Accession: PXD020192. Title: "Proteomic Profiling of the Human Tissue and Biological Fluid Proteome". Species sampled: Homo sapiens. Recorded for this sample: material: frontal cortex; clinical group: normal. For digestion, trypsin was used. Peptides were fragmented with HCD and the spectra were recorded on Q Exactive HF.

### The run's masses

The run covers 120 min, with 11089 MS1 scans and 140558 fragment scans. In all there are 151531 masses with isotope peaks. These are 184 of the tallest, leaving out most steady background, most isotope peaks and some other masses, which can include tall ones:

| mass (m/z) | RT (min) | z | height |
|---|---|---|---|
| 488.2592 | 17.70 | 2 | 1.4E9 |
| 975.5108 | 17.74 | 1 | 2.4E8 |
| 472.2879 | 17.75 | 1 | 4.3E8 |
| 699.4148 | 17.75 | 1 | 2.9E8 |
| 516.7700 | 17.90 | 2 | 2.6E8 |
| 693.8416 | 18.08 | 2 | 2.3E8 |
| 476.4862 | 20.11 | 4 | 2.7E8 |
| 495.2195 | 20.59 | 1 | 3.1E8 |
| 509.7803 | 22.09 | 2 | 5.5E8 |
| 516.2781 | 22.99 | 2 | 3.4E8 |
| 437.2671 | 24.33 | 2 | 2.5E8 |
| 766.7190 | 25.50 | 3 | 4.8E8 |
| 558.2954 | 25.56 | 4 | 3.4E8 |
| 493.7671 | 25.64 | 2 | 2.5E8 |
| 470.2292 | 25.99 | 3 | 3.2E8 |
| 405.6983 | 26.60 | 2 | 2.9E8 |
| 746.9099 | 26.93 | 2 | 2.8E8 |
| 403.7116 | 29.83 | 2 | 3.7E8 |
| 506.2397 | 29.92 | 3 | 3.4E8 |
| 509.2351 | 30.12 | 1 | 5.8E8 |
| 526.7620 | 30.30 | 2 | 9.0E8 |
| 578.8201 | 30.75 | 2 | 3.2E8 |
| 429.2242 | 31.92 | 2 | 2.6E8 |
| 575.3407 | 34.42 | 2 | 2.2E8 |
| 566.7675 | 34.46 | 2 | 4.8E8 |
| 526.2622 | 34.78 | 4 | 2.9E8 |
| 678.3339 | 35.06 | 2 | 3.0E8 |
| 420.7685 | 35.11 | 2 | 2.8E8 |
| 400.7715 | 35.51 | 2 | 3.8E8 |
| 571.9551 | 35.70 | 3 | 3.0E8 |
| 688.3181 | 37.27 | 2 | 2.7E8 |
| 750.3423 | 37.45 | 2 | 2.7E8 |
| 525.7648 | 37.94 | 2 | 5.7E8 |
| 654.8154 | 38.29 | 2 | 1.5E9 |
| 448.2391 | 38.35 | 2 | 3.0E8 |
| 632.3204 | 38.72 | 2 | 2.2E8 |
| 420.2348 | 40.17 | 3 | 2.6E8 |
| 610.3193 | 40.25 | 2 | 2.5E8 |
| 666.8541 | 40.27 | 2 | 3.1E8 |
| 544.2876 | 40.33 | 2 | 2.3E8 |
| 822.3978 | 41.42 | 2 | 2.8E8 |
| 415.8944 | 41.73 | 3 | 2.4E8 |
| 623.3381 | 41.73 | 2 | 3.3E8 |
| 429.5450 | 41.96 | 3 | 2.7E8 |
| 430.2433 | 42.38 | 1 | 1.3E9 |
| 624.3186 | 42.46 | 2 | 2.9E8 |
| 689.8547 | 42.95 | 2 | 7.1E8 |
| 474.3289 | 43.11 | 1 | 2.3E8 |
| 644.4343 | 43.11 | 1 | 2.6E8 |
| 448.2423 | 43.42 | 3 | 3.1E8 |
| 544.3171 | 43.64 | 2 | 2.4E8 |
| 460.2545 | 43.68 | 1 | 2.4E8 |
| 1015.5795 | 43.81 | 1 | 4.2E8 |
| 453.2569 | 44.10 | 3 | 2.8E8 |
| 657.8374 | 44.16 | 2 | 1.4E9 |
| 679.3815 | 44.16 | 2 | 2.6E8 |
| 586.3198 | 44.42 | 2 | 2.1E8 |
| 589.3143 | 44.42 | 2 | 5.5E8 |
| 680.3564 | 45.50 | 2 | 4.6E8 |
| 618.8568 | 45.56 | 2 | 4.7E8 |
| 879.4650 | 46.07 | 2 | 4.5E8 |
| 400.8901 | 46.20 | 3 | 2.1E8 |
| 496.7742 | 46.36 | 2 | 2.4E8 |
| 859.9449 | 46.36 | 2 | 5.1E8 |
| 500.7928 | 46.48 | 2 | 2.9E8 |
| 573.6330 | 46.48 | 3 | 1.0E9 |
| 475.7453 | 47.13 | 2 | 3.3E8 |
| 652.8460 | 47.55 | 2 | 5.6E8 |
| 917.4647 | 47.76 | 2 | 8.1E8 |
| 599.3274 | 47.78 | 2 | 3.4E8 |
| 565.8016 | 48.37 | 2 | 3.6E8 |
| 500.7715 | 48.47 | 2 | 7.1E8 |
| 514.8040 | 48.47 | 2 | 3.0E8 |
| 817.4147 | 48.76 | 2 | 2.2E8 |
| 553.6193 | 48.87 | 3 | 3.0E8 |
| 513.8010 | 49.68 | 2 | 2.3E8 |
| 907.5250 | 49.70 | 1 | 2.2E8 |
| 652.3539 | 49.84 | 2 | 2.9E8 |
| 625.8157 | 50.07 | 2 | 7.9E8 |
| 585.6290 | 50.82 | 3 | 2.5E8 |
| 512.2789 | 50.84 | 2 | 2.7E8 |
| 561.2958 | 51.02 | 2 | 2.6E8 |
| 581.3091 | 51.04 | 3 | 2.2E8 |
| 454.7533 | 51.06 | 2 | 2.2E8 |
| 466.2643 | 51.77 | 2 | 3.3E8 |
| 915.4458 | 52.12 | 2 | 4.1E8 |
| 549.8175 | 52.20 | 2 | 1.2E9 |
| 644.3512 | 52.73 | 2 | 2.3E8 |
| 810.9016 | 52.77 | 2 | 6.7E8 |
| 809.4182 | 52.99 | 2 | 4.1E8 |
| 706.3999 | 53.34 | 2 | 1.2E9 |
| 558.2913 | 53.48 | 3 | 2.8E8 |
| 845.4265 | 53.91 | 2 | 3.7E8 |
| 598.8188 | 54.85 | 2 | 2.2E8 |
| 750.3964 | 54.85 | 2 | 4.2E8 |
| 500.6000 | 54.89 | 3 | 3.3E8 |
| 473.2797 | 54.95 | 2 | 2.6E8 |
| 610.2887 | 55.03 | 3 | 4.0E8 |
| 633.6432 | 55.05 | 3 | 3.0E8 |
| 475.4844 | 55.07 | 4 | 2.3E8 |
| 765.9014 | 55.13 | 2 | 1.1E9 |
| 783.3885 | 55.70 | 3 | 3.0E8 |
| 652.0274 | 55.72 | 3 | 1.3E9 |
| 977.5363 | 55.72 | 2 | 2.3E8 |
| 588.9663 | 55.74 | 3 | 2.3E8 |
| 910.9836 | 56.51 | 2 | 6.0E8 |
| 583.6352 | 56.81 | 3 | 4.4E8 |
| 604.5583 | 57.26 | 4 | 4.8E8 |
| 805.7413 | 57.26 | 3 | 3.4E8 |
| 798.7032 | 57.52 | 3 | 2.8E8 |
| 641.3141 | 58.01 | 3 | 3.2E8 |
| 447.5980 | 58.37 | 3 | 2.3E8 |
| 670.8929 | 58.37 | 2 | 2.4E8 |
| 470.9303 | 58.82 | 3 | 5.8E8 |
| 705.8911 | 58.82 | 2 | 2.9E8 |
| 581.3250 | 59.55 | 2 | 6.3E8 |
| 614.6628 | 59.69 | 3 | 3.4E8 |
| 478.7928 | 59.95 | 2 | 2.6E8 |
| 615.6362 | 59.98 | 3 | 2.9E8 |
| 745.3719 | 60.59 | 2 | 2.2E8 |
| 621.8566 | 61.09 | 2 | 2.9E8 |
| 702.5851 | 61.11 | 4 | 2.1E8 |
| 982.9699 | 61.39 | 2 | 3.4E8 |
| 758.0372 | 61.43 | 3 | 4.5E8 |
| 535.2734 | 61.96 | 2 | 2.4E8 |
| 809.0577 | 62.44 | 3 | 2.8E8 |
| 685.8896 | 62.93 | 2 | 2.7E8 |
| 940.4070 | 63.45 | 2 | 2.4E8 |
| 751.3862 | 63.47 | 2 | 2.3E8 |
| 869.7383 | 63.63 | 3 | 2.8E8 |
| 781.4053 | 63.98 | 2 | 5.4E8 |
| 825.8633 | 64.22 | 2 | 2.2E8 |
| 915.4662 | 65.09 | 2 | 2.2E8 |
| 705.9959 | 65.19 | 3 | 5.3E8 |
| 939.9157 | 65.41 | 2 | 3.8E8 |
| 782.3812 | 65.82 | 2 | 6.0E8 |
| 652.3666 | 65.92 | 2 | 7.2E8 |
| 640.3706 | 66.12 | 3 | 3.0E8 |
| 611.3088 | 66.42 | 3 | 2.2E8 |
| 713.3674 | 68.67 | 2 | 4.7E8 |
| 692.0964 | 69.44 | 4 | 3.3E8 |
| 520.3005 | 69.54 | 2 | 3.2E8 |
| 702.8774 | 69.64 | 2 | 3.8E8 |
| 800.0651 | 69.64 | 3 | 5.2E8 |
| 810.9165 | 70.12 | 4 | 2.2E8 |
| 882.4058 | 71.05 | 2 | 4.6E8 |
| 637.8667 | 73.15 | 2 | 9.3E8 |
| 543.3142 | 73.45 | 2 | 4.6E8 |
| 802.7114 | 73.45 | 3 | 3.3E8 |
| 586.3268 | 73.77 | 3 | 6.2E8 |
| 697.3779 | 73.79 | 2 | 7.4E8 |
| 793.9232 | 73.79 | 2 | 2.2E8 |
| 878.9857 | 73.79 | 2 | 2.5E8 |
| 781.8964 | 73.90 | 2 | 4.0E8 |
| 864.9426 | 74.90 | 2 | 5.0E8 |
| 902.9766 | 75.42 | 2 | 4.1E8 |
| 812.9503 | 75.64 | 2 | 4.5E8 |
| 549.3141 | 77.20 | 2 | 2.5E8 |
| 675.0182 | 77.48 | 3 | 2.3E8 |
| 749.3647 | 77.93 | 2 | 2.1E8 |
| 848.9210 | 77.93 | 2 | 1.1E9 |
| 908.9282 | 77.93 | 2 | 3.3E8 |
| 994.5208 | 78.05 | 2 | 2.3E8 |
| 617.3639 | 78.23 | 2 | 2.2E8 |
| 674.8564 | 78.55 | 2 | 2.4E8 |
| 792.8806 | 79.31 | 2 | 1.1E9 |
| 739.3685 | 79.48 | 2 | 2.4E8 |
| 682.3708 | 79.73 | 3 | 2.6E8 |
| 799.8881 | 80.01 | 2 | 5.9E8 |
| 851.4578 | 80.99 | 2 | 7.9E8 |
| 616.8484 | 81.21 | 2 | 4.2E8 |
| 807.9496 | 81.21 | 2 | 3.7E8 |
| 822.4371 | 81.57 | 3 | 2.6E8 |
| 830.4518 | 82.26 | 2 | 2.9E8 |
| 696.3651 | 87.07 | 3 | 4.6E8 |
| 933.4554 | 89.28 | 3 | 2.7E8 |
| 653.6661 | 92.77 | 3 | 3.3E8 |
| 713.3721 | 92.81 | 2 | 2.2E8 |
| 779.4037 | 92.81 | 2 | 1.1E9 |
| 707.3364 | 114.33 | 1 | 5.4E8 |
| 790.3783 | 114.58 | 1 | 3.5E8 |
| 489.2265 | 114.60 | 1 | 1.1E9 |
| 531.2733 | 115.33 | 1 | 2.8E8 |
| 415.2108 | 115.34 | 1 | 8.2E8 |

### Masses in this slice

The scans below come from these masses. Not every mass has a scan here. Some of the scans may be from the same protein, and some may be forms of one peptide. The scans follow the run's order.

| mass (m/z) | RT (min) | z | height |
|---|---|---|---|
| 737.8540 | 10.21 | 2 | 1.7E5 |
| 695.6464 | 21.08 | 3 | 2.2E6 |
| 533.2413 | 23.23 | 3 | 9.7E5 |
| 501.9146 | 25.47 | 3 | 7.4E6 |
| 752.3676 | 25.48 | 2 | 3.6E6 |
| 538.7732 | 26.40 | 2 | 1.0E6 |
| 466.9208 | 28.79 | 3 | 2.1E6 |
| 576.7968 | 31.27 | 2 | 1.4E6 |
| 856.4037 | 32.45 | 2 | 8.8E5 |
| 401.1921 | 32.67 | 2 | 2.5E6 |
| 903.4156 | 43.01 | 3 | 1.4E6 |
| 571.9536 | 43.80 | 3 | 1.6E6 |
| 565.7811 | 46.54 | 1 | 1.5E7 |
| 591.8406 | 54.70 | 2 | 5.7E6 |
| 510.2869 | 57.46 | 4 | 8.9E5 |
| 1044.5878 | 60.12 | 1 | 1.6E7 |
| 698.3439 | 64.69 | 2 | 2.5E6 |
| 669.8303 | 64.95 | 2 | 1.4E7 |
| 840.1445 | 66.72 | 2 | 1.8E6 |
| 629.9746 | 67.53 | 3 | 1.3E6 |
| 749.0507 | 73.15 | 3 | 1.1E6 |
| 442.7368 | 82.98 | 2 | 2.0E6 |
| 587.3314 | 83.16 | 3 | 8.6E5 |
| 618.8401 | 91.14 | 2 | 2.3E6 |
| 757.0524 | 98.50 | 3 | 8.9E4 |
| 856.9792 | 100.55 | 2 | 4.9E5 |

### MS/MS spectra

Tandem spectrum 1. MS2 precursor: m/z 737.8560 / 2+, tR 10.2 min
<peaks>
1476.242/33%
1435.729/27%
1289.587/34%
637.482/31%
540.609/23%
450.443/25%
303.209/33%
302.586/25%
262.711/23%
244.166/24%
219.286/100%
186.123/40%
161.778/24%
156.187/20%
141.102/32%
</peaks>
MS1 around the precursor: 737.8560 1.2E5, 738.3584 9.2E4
Best candidate: GKDEYFKNM[+15.9949]TPK picked at isotope +1 - toss-up / GKDEYFKN[+0.9840]M[+15.9949]TPK - long shot
From: Dystonin (DST, Q03001), if the peptide is right
Annotated peaks for the first candidate: 186.123 = b2, 244.166 = y2

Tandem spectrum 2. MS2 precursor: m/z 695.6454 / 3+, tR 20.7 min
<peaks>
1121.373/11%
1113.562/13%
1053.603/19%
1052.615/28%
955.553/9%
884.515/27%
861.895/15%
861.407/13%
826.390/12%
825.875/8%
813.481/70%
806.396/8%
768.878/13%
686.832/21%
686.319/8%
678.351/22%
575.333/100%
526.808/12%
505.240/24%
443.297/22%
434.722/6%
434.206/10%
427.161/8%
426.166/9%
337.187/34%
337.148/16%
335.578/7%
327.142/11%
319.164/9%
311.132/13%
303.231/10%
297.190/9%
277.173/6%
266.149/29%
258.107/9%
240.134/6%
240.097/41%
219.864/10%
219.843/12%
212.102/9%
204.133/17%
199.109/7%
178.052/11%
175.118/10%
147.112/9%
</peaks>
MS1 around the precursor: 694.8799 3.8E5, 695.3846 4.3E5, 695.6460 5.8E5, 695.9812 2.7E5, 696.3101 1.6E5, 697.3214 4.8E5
Best candidate: none found

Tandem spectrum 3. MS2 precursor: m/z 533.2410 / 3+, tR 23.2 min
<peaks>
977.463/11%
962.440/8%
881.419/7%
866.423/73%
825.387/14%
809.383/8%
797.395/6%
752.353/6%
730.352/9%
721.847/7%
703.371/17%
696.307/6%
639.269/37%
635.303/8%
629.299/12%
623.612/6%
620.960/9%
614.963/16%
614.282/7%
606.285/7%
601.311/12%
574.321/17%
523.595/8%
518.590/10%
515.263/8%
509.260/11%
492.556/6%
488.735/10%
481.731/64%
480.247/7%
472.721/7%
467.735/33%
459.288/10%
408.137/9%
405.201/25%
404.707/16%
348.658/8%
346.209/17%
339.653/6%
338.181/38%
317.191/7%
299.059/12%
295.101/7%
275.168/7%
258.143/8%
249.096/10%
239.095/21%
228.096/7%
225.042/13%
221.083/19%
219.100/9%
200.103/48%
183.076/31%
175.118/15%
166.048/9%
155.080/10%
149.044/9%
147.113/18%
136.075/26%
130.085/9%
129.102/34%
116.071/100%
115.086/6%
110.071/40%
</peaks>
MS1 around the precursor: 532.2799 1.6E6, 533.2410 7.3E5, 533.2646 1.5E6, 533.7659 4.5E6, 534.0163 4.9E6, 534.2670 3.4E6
Best candidate: QHAYSM[+57.0215]ALGEDYR - long shot
From: Synapsin-3 (SYN3, O14994), if the peptide is right
Annotated peaks: 110.071 = H immonium, 136.075 = Y immonium, 175.118 = y1, 249.096 = b2-NH3, 338.181 = y2, 639.269 = y5, 752.353 = y6

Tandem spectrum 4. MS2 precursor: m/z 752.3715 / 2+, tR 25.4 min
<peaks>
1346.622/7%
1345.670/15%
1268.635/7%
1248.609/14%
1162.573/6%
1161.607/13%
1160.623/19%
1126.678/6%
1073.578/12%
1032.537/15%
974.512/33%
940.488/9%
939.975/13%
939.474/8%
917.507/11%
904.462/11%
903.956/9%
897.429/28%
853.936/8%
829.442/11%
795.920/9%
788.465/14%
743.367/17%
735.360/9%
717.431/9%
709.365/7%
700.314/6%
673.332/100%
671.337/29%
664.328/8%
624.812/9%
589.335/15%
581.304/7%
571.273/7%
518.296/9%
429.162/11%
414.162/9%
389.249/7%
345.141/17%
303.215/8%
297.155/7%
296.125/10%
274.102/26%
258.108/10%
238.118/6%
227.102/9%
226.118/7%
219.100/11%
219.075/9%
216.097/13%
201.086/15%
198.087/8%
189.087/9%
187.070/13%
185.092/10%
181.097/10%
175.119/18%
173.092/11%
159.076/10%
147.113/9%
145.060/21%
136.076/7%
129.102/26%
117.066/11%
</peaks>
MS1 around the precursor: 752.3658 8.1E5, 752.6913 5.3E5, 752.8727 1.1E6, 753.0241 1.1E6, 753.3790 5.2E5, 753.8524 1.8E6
Best candidate: GTPSEDEAKAETIR - near certain
From: Synapsin-3 (SYN3, O14994)
Annotated peaks: 159.076 = b2, 175.119 = y1, 238.118 = b3-H2O, 389.249 = y3, 429.162 = PSED internal, 518.296 = y4, 589.335 = y5, 624.812 = y11^2, 664.328 = y12-H2O^2, 673.332 = y12^2, 717.431 = y6, 743.367 = precursor-H2O^2, 788.465 = y7, 917.507 = y8, 1032.537 = y9, 1248.609 = y11, 1345.670 = y12

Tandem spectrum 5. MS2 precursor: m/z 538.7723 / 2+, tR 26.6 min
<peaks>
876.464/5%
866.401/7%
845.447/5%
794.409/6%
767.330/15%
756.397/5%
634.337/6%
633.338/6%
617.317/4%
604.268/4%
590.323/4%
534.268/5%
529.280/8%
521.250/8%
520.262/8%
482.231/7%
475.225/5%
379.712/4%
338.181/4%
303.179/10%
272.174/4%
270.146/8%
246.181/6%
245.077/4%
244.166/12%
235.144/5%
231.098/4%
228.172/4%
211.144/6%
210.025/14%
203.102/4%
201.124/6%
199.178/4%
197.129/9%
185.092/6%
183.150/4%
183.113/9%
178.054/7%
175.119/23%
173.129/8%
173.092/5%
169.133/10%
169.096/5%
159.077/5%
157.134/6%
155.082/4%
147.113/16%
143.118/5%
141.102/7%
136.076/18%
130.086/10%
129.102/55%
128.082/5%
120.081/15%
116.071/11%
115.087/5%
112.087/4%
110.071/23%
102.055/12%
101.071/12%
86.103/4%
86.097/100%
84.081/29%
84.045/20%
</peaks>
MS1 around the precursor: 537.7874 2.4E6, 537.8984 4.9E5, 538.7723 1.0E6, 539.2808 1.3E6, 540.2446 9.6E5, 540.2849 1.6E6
Best candidate: IPVYEGDQR - near certain
From: Metal transporter CNNM1 (CNNM1, Q9NRU3)
Annotated peaks: 84.045 = E-H2O immonium, 86.097 = L/I immonium, 101.071 = Q immonium, 102.055 = E immonium, 112.087 = R-NH3 immonium, 136.076 = Y immonium, 175.119 = y1, 183.150 = a2, 211.144 = b2, 303.179 = y2, 475.225 = y4, 482.231 = y8^2, 604.268 = y5, 767.330 = y6, 866.401 = y7

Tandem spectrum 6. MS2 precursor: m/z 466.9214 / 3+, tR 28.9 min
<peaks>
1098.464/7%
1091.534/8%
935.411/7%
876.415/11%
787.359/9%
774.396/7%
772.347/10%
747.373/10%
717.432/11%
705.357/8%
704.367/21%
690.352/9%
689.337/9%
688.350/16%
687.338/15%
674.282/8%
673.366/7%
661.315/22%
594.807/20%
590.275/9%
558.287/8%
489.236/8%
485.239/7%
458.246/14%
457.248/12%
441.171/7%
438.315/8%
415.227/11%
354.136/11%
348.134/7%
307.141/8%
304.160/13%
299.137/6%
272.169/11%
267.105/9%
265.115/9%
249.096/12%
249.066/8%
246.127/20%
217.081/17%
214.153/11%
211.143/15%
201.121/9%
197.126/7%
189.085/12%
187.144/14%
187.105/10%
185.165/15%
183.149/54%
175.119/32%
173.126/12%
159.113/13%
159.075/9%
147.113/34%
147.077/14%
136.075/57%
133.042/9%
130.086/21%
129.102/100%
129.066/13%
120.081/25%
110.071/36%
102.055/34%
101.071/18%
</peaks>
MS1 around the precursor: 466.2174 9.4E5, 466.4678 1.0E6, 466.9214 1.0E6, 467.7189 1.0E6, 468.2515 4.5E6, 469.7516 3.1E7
Best candidate: PLPSKETIEQEK - likely
From: Thymosin beta-4 (TMSB4X, P62328), if the peptide is right
Annotated peaks: 101.071 = Q immonium, 102.055 = E immonium, 129.102 = y1-H2O, 130.086 = y1-NH3, 147.113 = y1, 183.149 = a2, 211.143 = b2, 594.807 = y10^2

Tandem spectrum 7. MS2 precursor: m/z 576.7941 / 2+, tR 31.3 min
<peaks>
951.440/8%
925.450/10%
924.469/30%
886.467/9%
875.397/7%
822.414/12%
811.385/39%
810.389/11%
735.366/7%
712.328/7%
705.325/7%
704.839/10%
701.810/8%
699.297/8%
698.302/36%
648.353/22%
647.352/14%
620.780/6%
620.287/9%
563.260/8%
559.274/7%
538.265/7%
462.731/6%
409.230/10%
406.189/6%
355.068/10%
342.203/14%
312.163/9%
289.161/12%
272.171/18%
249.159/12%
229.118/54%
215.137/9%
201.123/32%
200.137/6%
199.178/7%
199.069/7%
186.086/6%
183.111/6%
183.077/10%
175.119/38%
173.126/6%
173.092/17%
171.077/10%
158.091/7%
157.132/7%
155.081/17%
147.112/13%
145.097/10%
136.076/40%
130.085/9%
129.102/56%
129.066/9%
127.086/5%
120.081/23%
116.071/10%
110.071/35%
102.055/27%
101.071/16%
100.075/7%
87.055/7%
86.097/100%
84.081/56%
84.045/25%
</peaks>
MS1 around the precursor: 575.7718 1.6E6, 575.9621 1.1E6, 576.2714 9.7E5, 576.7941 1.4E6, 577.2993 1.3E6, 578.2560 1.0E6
Best candidate: VEILC[+57.0215]EHPR - near certain
From: Galectin-related protein (LGALSL, Q3ZCW2)
Annotated peaks: 84.045 = E-H2O immonium, 86.097 = L/I immonium, 102.055 = E immonium, 110.071 = H immonium, 158.091 = y1-NH3, 175.119 = y1, 201.123 = a2, 229.118 = b2, 272.171 = y2, 342.203 = b3, 409.230 = y3, 698.302 = y5, 811.385 = y6, 924.469 = y7

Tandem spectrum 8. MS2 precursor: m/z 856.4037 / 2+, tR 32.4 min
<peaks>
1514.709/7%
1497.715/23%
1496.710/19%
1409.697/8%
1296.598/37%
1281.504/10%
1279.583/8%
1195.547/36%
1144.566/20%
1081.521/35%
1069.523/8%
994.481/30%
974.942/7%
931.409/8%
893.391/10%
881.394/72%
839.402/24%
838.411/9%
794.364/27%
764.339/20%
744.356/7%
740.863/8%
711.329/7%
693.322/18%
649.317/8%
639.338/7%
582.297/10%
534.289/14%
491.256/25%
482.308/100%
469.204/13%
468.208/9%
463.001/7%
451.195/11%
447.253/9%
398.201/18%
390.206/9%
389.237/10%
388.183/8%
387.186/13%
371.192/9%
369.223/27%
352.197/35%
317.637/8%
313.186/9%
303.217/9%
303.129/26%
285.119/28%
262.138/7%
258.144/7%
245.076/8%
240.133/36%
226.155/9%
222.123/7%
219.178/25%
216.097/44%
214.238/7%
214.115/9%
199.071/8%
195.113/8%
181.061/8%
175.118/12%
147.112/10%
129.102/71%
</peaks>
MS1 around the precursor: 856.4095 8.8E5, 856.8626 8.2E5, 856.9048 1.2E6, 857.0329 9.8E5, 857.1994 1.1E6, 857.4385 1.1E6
Best candidate: SQSLTNSLSTSDTSQR - very likely
From: Synapsin-3 (SYN3, O14994)
Annotated peaks: 175.118 = y1, 199.071 = b2-NH3, 216.097 = b2, 285.119 = b3-H2O, 303.129 = b3, 390.206 = y3, 398.201 = b4-H2O, 491.256 = y4, 693.322 = y6, 794.364 = y7, 881.394 = y8, 994.481 = y9, 1081.521 = y10, 1195.547 = y11, 1279.583 = y12-NH3, 1296.598 = y12, 1409.697 = y13, 1496.710 = y14, 1497.715 = y14 iso1

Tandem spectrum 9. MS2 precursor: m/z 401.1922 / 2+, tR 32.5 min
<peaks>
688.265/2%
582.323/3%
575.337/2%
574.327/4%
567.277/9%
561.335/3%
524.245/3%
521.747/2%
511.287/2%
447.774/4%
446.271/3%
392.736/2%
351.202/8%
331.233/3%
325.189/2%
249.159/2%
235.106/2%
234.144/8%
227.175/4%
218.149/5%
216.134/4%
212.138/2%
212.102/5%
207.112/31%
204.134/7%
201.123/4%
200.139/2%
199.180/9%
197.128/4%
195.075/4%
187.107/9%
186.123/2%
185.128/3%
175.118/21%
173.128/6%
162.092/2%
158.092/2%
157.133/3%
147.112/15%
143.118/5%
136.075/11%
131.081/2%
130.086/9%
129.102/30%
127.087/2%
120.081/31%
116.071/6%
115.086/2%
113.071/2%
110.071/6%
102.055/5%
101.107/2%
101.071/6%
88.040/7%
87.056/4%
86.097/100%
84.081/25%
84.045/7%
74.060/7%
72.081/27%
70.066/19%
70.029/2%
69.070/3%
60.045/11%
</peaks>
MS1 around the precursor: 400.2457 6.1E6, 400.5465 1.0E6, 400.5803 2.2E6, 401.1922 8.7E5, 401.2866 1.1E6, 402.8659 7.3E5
Best candidate: SFSEFGK - near certain
From: Heterogeneous nuclear ribonucleoprotein R (HNRNPR, O43390)
Annotated peaks: 60.045 = a1, 84.045 = E-H2O immonium, 84.081 = K-NH3 immonium, 101.107 = K immonium, 102.055 = E immonium, 120.081 = F immonium, 129.102 = y1-H2O, 130.086 = y1-NH3, 147.112 = y1, 186.123 = y2-H2O, 187.107 = y2-NH3, 204.134 = y2, 207.112 = a2, 235.106 = b2, 351.202 = y3, 567.277 = y5

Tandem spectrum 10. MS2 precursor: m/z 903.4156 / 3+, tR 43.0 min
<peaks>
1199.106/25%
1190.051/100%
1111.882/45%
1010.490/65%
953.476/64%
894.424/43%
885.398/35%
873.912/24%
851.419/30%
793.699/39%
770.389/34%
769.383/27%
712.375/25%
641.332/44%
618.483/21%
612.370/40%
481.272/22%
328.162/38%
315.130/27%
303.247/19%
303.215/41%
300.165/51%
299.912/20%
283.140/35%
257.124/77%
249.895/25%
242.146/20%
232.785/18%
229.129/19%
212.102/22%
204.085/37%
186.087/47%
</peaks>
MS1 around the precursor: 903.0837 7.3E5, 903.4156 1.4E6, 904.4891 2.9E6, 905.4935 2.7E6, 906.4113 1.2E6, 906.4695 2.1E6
Best candidate: AGGAAPDYWALAHKEDKADTDTSC[+57.0215]R picked at isotope +2 - toss-up
From: IQ motif and SEC7 domain-containing protein 1 (IQSEC1, Q6DN90), if the peptide is right
Annotated peaks: 186.087 = b3, 229.129 = a4, 257.124 = b4, 300.165 = a5, 328.162 = b5, 873.912 = y15^2, 1190.051 = y20^2

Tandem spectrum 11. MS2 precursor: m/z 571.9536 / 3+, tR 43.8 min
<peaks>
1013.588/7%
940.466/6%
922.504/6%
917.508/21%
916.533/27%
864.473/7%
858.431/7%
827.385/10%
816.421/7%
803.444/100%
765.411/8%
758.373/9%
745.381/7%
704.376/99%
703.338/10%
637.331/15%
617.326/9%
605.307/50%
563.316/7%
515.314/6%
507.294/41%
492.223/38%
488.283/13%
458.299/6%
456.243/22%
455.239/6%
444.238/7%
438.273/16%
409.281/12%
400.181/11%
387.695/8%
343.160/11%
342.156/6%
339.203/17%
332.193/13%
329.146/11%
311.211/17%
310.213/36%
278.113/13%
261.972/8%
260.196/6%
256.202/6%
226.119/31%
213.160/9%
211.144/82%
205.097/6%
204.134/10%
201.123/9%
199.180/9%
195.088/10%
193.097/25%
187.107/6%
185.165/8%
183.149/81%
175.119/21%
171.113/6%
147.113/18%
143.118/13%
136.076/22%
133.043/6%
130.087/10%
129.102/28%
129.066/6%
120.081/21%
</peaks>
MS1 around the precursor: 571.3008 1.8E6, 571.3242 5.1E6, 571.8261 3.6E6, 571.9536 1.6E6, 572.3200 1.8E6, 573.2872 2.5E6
Best candidate: TPLERDDLHESVFR - very likely
From: Dystonin (DST, Q03001)
Annotated peaks: 120.081 = F immonium, 171.113 = a2, 175.119 = y1, 387.695 = y6^2, 444.238 = y7^2, 637.331 = y5, 758.373 = y12^2, 827.385 = b7, 940.466 = b8
Apparently also in the isolation window: GAPLVVIC[+57.0215]QGK, charge 2, m/z 571.32; its peaks: 129.066 = b2, 147.113 = y1, 204.134 = y2, 226.119 = b3, 332.193 = y3, 339.203 = b4, 492.223 = y4, 605.307 = y5, 704.376 = y6, 803.444 = y7

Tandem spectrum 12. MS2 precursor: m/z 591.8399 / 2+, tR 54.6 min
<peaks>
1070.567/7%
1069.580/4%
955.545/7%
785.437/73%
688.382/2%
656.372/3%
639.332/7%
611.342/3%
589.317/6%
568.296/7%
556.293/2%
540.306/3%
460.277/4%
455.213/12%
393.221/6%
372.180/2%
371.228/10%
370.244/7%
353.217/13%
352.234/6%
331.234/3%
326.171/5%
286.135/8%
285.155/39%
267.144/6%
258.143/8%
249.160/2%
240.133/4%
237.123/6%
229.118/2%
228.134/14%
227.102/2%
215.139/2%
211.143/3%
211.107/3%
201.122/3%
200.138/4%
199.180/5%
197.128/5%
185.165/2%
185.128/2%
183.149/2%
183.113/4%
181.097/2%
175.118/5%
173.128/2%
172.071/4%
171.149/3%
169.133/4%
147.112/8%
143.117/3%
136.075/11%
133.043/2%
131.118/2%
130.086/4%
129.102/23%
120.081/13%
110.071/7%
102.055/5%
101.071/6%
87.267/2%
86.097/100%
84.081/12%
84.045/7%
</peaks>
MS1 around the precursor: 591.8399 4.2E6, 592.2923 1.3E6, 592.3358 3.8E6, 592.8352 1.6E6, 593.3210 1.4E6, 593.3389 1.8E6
Best candidate: INGIPVEELAK - near certain
From: Neural cell adhesion molecule L1 (L1CAM, P32004)
Annotated peaks: 84.045 = E-H2O immonium, 84.081 = K-NH3 immonium, 86.097 = L/I immonium, 102.055 = E immonium, 129.102 = y1-H2O, 130.086 = y1-NH3, 147.112 = y1, 169.133 = PV-CO internal, 172.071 = NG internal, 183.149 = IP-CO internal, 185.128 = LA internal, 197.128 = PV internal, 200.138 = a2, 201.122 = y2-NH3, 211.107 = b2-NH3, 211.143 = IP internal, 228.134 = b2, 229.118 = VE internal, 267.144 = b3-H2O, 285.155 = b3, 326.171 = PVE internal, 331.234 = y3, 393.221 = y7^2, 455.213 = PVEE internal, 460.277 = y4, 568.296 = PVEEL internal, 589.317 = y5, 639.332 = PVEELA internal, 688.382 = y6, 785.437 = y7, 955.545 = y9, 1069.580 = y10

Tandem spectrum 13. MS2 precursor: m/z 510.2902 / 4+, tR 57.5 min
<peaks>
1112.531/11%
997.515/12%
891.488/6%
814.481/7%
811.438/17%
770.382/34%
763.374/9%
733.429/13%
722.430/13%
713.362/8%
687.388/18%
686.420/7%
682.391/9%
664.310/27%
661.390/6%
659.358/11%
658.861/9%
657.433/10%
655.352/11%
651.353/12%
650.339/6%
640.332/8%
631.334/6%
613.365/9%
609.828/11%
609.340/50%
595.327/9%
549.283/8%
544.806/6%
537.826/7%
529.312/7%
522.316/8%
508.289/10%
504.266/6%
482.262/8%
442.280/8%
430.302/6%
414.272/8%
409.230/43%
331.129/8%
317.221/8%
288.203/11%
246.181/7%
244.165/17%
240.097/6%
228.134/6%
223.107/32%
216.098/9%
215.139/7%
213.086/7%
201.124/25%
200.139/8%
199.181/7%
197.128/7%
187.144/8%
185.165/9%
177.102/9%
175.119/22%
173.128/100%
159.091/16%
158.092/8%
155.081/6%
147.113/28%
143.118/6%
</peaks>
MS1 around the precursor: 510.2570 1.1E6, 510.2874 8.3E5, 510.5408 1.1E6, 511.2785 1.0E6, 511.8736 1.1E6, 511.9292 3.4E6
Best candidate: KPIGSLHPGLGC[+57.0215]VLSLPHR - very likely
From: IQ motif and SEC7 domain-containing protein 1 (IQSEC1, Q6DN90)
Annotated peaks: 158.092 = y1-NH3, 175.119 = y1, 228.134 = GLG internal, 409.230 = y3, 482.262 = y8-H2O^2, 522.316 = y4, 529.312 = b11^2, 609.340 = y5, 650.339 = b13-NH3^2, 658.861 = b13^2, 659.358 = b13^2 iso1, 722.430 = y6, 733.429 = b7
Apparently also in the isolation window: SLTNDWEDHLAVK, charge 3, m/z 509.92; its peaks: 147.113 = y1, 201.124 = b2, 246.181 = y2, 317.221 = y3, 430.302 = y4, 682.391 = y6, 997.515 = y8, 1112.531 = y9

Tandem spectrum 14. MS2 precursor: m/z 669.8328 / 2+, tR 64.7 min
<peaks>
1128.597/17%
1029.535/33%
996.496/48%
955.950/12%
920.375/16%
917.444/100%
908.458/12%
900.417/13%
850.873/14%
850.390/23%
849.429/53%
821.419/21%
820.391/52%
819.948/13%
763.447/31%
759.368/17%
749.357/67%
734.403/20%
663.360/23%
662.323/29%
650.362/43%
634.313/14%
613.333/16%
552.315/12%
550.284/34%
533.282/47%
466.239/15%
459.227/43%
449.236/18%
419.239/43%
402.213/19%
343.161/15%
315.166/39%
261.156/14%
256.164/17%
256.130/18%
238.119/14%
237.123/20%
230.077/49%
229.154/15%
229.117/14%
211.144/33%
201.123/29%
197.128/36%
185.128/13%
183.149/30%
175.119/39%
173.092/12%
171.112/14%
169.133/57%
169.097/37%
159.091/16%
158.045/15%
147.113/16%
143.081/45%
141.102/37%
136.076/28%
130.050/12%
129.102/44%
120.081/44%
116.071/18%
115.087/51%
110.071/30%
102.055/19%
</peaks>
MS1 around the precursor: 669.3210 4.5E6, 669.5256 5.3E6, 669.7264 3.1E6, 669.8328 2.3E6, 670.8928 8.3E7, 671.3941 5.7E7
Best candidate: GGDLFDAITSTNK - near certain
From: Serine/threonine-protein kinase DCLK1 (DCLK1, O15075)
Annotated peaks: 120.081 = F immonium, 129.102 = y1-H2O, 147.113 = y1, 230.077 = b3, 261.156 = y2, 315.166 = a4, 343.161 = b4, 449.236 = y4, 550.284 = y5, 663.360 = y6, 734.403 = y7, 849.429 = y8, 996.496 = y9

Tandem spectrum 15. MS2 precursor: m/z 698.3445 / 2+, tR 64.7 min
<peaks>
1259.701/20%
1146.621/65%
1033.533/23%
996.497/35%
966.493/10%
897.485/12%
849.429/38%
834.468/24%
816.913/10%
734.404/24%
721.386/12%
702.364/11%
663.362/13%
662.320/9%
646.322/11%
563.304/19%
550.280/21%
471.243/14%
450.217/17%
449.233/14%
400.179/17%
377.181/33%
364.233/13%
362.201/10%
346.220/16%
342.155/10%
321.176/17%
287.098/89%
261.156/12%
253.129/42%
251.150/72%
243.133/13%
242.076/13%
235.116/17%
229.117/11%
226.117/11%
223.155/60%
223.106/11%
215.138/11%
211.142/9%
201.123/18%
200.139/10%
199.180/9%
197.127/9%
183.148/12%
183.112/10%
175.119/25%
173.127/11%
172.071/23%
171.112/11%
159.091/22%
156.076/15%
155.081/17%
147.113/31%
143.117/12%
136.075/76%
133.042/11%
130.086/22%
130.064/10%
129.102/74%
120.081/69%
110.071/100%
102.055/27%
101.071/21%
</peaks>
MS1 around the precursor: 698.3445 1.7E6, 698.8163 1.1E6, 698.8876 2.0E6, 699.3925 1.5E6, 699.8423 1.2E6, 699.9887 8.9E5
Relative to scan 14, the neutral mass is about 57.02 Da heavier. Recurring here: that scan's y1, y2, y4, y5, y6, y7, y8 and y9. Shifted by that mass: scan 14's b3 to 287.098, b4 to 400.179.
Best candidate: [+57.0215]-GGDLFDAITSTNK - likely
From: Serine/threonine-protein kinase DCLK1 (DCLK1, O15075), if the peptide is right
Annotated peaks: 120.081 = F immonium, 129.102 = y1-H2O, 130.086 = y1-NH3, 147.113 = y1, 172.071 = b2, 261.156 = y2, 287.098 = b3, 362.201 = y3, 400.179 = b4, 449.233 = y4, 550.280 = y5, 663.362 = y6, 734.404 = y7, 849.429 = y8, 996.497 = y9

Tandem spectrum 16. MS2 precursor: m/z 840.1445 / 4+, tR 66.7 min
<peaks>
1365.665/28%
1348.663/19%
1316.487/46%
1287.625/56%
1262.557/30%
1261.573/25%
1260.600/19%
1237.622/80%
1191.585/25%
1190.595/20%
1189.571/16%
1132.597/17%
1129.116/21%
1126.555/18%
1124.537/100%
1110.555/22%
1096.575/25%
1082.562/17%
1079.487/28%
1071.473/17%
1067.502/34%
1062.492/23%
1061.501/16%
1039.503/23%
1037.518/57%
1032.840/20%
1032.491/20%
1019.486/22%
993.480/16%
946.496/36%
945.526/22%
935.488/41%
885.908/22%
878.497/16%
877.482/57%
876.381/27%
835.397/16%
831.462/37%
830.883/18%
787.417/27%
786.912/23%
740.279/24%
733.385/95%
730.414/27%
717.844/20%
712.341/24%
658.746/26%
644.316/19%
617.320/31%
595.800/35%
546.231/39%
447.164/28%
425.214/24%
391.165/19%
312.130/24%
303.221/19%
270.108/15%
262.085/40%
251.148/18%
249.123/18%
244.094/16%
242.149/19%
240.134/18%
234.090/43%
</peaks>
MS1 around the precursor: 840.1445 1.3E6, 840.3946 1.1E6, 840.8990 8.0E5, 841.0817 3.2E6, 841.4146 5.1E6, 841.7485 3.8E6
Best candidate: C[+57.0215]TESEEEEVTKGKEN[+0.9840]QLQLSC[+57.0215]FINQEVK - toss-up / C[+57.0215]TESEEEEVTKGKENQLQLSC[+57.0215]FINQEVK picked at isotope +1 - long shot
From: Ubiquitin carboxyl-terminal hydrolase 14 (USP14, P54578), if the peptide is right
Annotated peaks for the first candidate: 234.090 = a2, 262.085 = b2, 546.231 = b14^3, 617.320 = y5, 730.414 = y6, 876.381 = b15^2, 877.482 = y7, 1019.486 = y8-H2O, 1032.840 = y26^3, 1037.518 = y8, 1082.562 = y18^2, 1124.537 = y9, 1237.622 = y10, 1348.663 = y11-NH3, 1365.665 = y11

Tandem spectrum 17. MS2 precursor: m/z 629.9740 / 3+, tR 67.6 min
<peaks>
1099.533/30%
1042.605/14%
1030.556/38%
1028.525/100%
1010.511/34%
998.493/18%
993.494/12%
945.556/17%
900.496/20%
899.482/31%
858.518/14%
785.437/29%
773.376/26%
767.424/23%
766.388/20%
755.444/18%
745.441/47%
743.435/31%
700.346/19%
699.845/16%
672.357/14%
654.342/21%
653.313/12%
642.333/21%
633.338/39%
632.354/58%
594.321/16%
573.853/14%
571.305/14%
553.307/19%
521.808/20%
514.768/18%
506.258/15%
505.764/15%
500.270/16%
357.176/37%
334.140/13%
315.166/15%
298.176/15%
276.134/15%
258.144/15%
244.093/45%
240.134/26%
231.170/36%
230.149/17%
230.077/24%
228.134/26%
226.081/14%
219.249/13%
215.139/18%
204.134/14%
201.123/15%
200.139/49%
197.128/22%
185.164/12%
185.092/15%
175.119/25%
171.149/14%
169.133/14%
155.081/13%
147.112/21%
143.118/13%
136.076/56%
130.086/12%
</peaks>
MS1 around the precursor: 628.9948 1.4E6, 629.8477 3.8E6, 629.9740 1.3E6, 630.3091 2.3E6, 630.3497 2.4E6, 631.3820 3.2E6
Against scan 14, this peptide measures about 549.25 Da heavier. The peaks in common include scan 14's b3. Moved by the same mass: scan 14's y4 to 998.493 (y8 here), y5 to 1099.533 (y9 here).
Best candidate: GGDLFDAITSTNKYTER - very likely
From: Serine/threonine-protein kinase DCLK1 (DCLK1, O15075)
Annotated peaks: 136.076 = Y immonium, 175.119 = y1, 230.077 = b3, 642.333 = y11^2, 699.845 = y12^2, 700.346 = y12^2 iso1, 773.376 = y13^2, 998.493 = y8, 1099.533 = y9

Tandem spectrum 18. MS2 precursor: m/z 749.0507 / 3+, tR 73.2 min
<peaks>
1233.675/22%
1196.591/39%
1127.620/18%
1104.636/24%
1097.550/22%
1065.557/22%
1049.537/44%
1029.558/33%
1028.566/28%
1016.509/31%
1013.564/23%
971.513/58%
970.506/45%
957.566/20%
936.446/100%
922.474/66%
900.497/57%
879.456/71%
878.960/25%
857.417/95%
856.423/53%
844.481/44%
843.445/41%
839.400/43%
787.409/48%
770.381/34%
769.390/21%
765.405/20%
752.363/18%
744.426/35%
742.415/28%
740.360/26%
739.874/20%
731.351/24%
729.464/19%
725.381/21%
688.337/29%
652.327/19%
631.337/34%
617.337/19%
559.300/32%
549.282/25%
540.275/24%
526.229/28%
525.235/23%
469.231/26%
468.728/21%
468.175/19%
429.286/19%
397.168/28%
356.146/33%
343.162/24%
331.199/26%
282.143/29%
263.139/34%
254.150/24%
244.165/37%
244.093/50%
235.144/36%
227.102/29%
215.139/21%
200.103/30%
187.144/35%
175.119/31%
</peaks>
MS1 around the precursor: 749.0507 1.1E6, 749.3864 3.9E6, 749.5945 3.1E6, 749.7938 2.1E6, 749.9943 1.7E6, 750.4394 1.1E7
Best candidate: [+57.0215]-RPTPQDSPIFLPVDDTSFR - long shot
From: Fatty acid synthase (FASN, P49327), if the peptide is right
Annotated peaks: 175.119 = y1, 468.728 = b8^2, 752.363 = b6, 839.400 = b7, 936.446 = b8, 1016.509 = y18^2, 1049.537 = b9, 1196.591 = b10

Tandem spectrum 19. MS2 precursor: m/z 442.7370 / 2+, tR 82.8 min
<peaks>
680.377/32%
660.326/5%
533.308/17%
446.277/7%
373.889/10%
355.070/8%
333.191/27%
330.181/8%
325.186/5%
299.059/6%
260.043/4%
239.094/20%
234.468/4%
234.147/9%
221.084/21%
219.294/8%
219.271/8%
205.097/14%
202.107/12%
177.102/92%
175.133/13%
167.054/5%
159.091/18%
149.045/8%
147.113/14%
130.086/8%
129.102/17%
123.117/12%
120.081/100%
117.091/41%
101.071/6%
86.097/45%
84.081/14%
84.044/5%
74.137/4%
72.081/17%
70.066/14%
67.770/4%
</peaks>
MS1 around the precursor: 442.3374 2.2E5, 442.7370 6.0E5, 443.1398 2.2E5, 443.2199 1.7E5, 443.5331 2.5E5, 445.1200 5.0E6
Best candidate: GFFSLWK - near certain
From: Mitochondrial 2-oxoglutarate/malate carrier protein (SLC25A11, Q02978)
Annotated peaks: 84.081 = K-NH3 immonium, 86.097 = L/I immonium, 120.081 = F immonium, 129.102 = y1-H2O, 130.086 = y1-NH3, 147.113 = y1, 159.091 = W immonium, 177.102 = a2, 205.097 = b2, 333.191 = y2, 446.277 = y3, 533.308 = y4, 680.377 = y5

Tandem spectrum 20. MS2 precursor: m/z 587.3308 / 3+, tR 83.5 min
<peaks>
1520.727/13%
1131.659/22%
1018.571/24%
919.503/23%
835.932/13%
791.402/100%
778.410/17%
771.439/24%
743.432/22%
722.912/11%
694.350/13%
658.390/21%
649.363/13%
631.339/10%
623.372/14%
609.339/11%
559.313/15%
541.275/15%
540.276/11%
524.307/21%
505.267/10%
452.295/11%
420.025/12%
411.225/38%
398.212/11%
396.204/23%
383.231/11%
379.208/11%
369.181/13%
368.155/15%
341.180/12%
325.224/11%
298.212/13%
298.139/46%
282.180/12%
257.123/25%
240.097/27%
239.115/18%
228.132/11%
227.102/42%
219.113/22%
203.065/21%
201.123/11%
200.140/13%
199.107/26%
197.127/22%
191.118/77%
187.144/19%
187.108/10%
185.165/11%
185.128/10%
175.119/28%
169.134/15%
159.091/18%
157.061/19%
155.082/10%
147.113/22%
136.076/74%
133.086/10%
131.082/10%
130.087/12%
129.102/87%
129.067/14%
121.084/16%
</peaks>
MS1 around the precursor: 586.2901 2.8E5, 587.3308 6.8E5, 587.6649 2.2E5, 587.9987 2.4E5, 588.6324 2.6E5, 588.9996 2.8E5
Best candidate: AFPEAIIVKPSDIFGR - near certain
From: NADH dehydrogenase [ubiquinone] 1 alpha subcomplex subunit 9, mitochondrial (NDUFA9, Q16795)
Annotated peaks: 175.119 = y1, 191.118 = a2, 219.113 = b2, 298.139 = PEA internal, 298.212 = AII internal, 325.224 = VKP internal, 379.208 = y3, 396.204 = y7^2, 411.225 = PEAI internal, 524.307 = PEAII internal, 623.372 = PEAIIV internal, 658.390 = y12^2, 694.350 = y6, 722.912 = y13^2, 771.439 = y14^2, 791.402 = y7, 919.503 = y8, 1018.571 = y9, 1131.659 = y10

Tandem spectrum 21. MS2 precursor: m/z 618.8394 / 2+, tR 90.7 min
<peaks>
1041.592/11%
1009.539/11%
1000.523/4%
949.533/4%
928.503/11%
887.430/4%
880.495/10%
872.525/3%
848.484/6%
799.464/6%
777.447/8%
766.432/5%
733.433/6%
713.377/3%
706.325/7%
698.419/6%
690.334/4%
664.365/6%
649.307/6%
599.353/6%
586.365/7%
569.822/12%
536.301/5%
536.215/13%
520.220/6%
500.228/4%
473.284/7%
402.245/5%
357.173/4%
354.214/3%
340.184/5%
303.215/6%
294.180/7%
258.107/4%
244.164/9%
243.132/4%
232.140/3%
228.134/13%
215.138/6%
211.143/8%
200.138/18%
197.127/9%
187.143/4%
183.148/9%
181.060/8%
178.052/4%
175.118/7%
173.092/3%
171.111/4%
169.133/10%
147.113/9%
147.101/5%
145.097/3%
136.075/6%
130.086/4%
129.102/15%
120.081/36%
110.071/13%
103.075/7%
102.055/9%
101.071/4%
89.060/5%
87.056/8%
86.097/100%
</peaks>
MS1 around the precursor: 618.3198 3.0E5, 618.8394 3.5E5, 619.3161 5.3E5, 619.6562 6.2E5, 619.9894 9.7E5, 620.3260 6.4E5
Best candidate: NLEFFLAGIGR - near certain
From: Fatty acid synthase (FASN, P49327)
Annotated peaks: 86.097 = L/I immonium, 87.056 = a1, 102.055 = E immonium, 120.081 = F immonium, 171.111 = GI internal, 175.118 = y1, 200.138 = a2, 215.138 = LE-CO internal, 228.134 = b2, 232.140 = y2, 243.132 = LE internal, 357.173 = b3, 402.245 = y4, 473.284 = y5, 586.365 = y6, 733.433 = y7, 880.495 = y8, 1009.539 = y9

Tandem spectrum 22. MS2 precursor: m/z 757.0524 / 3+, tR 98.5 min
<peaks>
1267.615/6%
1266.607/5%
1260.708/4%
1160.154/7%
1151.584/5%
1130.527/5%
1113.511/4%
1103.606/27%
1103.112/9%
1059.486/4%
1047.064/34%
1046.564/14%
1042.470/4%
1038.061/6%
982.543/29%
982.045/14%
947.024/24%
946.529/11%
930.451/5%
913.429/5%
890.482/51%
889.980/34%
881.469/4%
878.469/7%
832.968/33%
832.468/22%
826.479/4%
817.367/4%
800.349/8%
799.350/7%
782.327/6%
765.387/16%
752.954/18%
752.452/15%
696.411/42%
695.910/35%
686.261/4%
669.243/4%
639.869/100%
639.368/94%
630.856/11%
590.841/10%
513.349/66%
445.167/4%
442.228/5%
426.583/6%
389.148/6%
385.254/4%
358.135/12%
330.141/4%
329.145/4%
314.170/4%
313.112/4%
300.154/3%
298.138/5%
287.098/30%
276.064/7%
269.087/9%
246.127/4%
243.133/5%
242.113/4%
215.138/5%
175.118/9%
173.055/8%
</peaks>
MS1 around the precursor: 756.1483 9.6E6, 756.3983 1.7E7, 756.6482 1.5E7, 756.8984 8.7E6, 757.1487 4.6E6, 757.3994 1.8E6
Best candidate: AELQELN[+0.9840]ARLYDYVC[+57.0215]RVR - long shot / AELQELNARLYDYVC[+57.0215]RVR picked at isotope +1 - long shot
From: Synemin (SYNM, O15061), if the peptide is right
Annotated peaks for the first candidate: 175.118 = y1, 314.170 = b3, 442.228 = b4, 1113.511 = y8-NH3, 1130.527 = y8

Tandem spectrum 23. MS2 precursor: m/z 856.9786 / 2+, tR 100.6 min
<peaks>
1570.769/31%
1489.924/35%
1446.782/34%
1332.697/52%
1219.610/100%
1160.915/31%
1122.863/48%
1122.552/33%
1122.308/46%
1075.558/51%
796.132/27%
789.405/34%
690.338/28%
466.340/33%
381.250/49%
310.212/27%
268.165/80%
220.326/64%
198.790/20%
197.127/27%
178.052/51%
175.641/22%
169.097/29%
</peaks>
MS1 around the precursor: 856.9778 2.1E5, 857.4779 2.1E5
Best candidate: APVILGSPDDVLEFLK - very likely
From: Fructose-1,6-bisphosphatase 1 (FBP1, P09467)
Annotated peaks: 169.097 = b2, 268.165 = b3, 310.212 = PVI internal, 381.250 = b4, 1075.558 = y9, 1219.610 = y11, 1332.697 = y12

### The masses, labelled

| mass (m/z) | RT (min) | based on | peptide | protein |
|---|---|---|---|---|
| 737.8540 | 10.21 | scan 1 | GKDEYFKNM[+15.9949]TPK picked at isotope +1 (only a guess) | DST, if the peptide is right |
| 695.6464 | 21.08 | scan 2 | unknown | - |
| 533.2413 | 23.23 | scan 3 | QHAYSM[+57.0215]ALGEDYR (only a guess) | SYN3, if the peptide is right |
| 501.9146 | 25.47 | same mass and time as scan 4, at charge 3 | GTPSEDEAKAETIR | SYN3 |
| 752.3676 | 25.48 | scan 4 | GTPSEDEAKAETIR | SYN3 |
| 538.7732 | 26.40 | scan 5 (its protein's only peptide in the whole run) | IPVYEGDQR | CNNM1 (rests on one peptide) |
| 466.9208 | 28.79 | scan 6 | PLPSKETIEQEK (uncertain) | TMSB4X, if the peptide is right |
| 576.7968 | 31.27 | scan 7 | VEILC[+57.0215]EHPR | LGALSL |
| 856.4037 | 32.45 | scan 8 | SQSLTNSLSTSDTSQR | SYN3 |
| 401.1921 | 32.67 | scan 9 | SFSEFGK | HNRNPR |
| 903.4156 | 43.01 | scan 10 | AGGAAPDYWALAHKEDKADTDTSC[+57.0215]R picked at isotope +2 (uncertain) | IQSEC1, if the peptide is right |
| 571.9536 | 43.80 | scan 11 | TPLERDDLHESVFR | DST |
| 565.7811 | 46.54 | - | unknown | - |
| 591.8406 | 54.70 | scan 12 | INGIPVEELAK | L1CAM |
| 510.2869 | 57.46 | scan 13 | KPIGSLHPGLGC[+57.0215]VLSLPHR | IQSEC1 |
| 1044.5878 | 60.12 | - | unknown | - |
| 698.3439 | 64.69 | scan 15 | [+57.0215]-GGDLFDAITSTNK (uncertain) | DCLK1, if the peptide is right |
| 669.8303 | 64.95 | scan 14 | GGDLFDAITSTNK | DCLK1 |
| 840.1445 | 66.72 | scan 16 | C[+57.0215]TESEEEEVTKGKEN[+0.9840]QLQLSC[+57.0215]FINQEVK (only a guess) | USP14, if the peptide is right |
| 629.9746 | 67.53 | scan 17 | GGDLFDAITSTNKYTER | DCLK1 |
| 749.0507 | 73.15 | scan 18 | [+57.0215]-RPTPQDSPIFLPVDDTSFR (only a guess) | FASN, if the peptide is right |
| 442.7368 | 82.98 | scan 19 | GFFSLWK | SLC25A11 |
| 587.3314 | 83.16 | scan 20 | AFPEAIIVKPSDIFGR | NDUFA9 |
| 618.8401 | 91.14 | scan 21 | NLEFFLAGIGR | FASN |
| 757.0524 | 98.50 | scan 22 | AELQELN[+0.9840]ARLYDYVC[+57.0215]RVR (only a guess) | SYNM, if the peptide is right |
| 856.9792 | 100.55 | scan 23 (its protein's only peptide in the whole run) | APVILGSPDDVLEFLK | FBP1 (rests on one peptide) |

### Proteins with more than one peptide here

- Scans 4 and 8: 2 peptides of Synapsin-3 (SYN3, O14994). These scans cover residues 539-568 of its 580 residues. Scan 3 may belong here too.
- Scans 14 and 17: 2 peptides of Serine/threonine-protein kinase DCLK1 (DCLK1, O15075). These scans cover residues 470-486 of its 740 residues. Scan 15 may belong here too.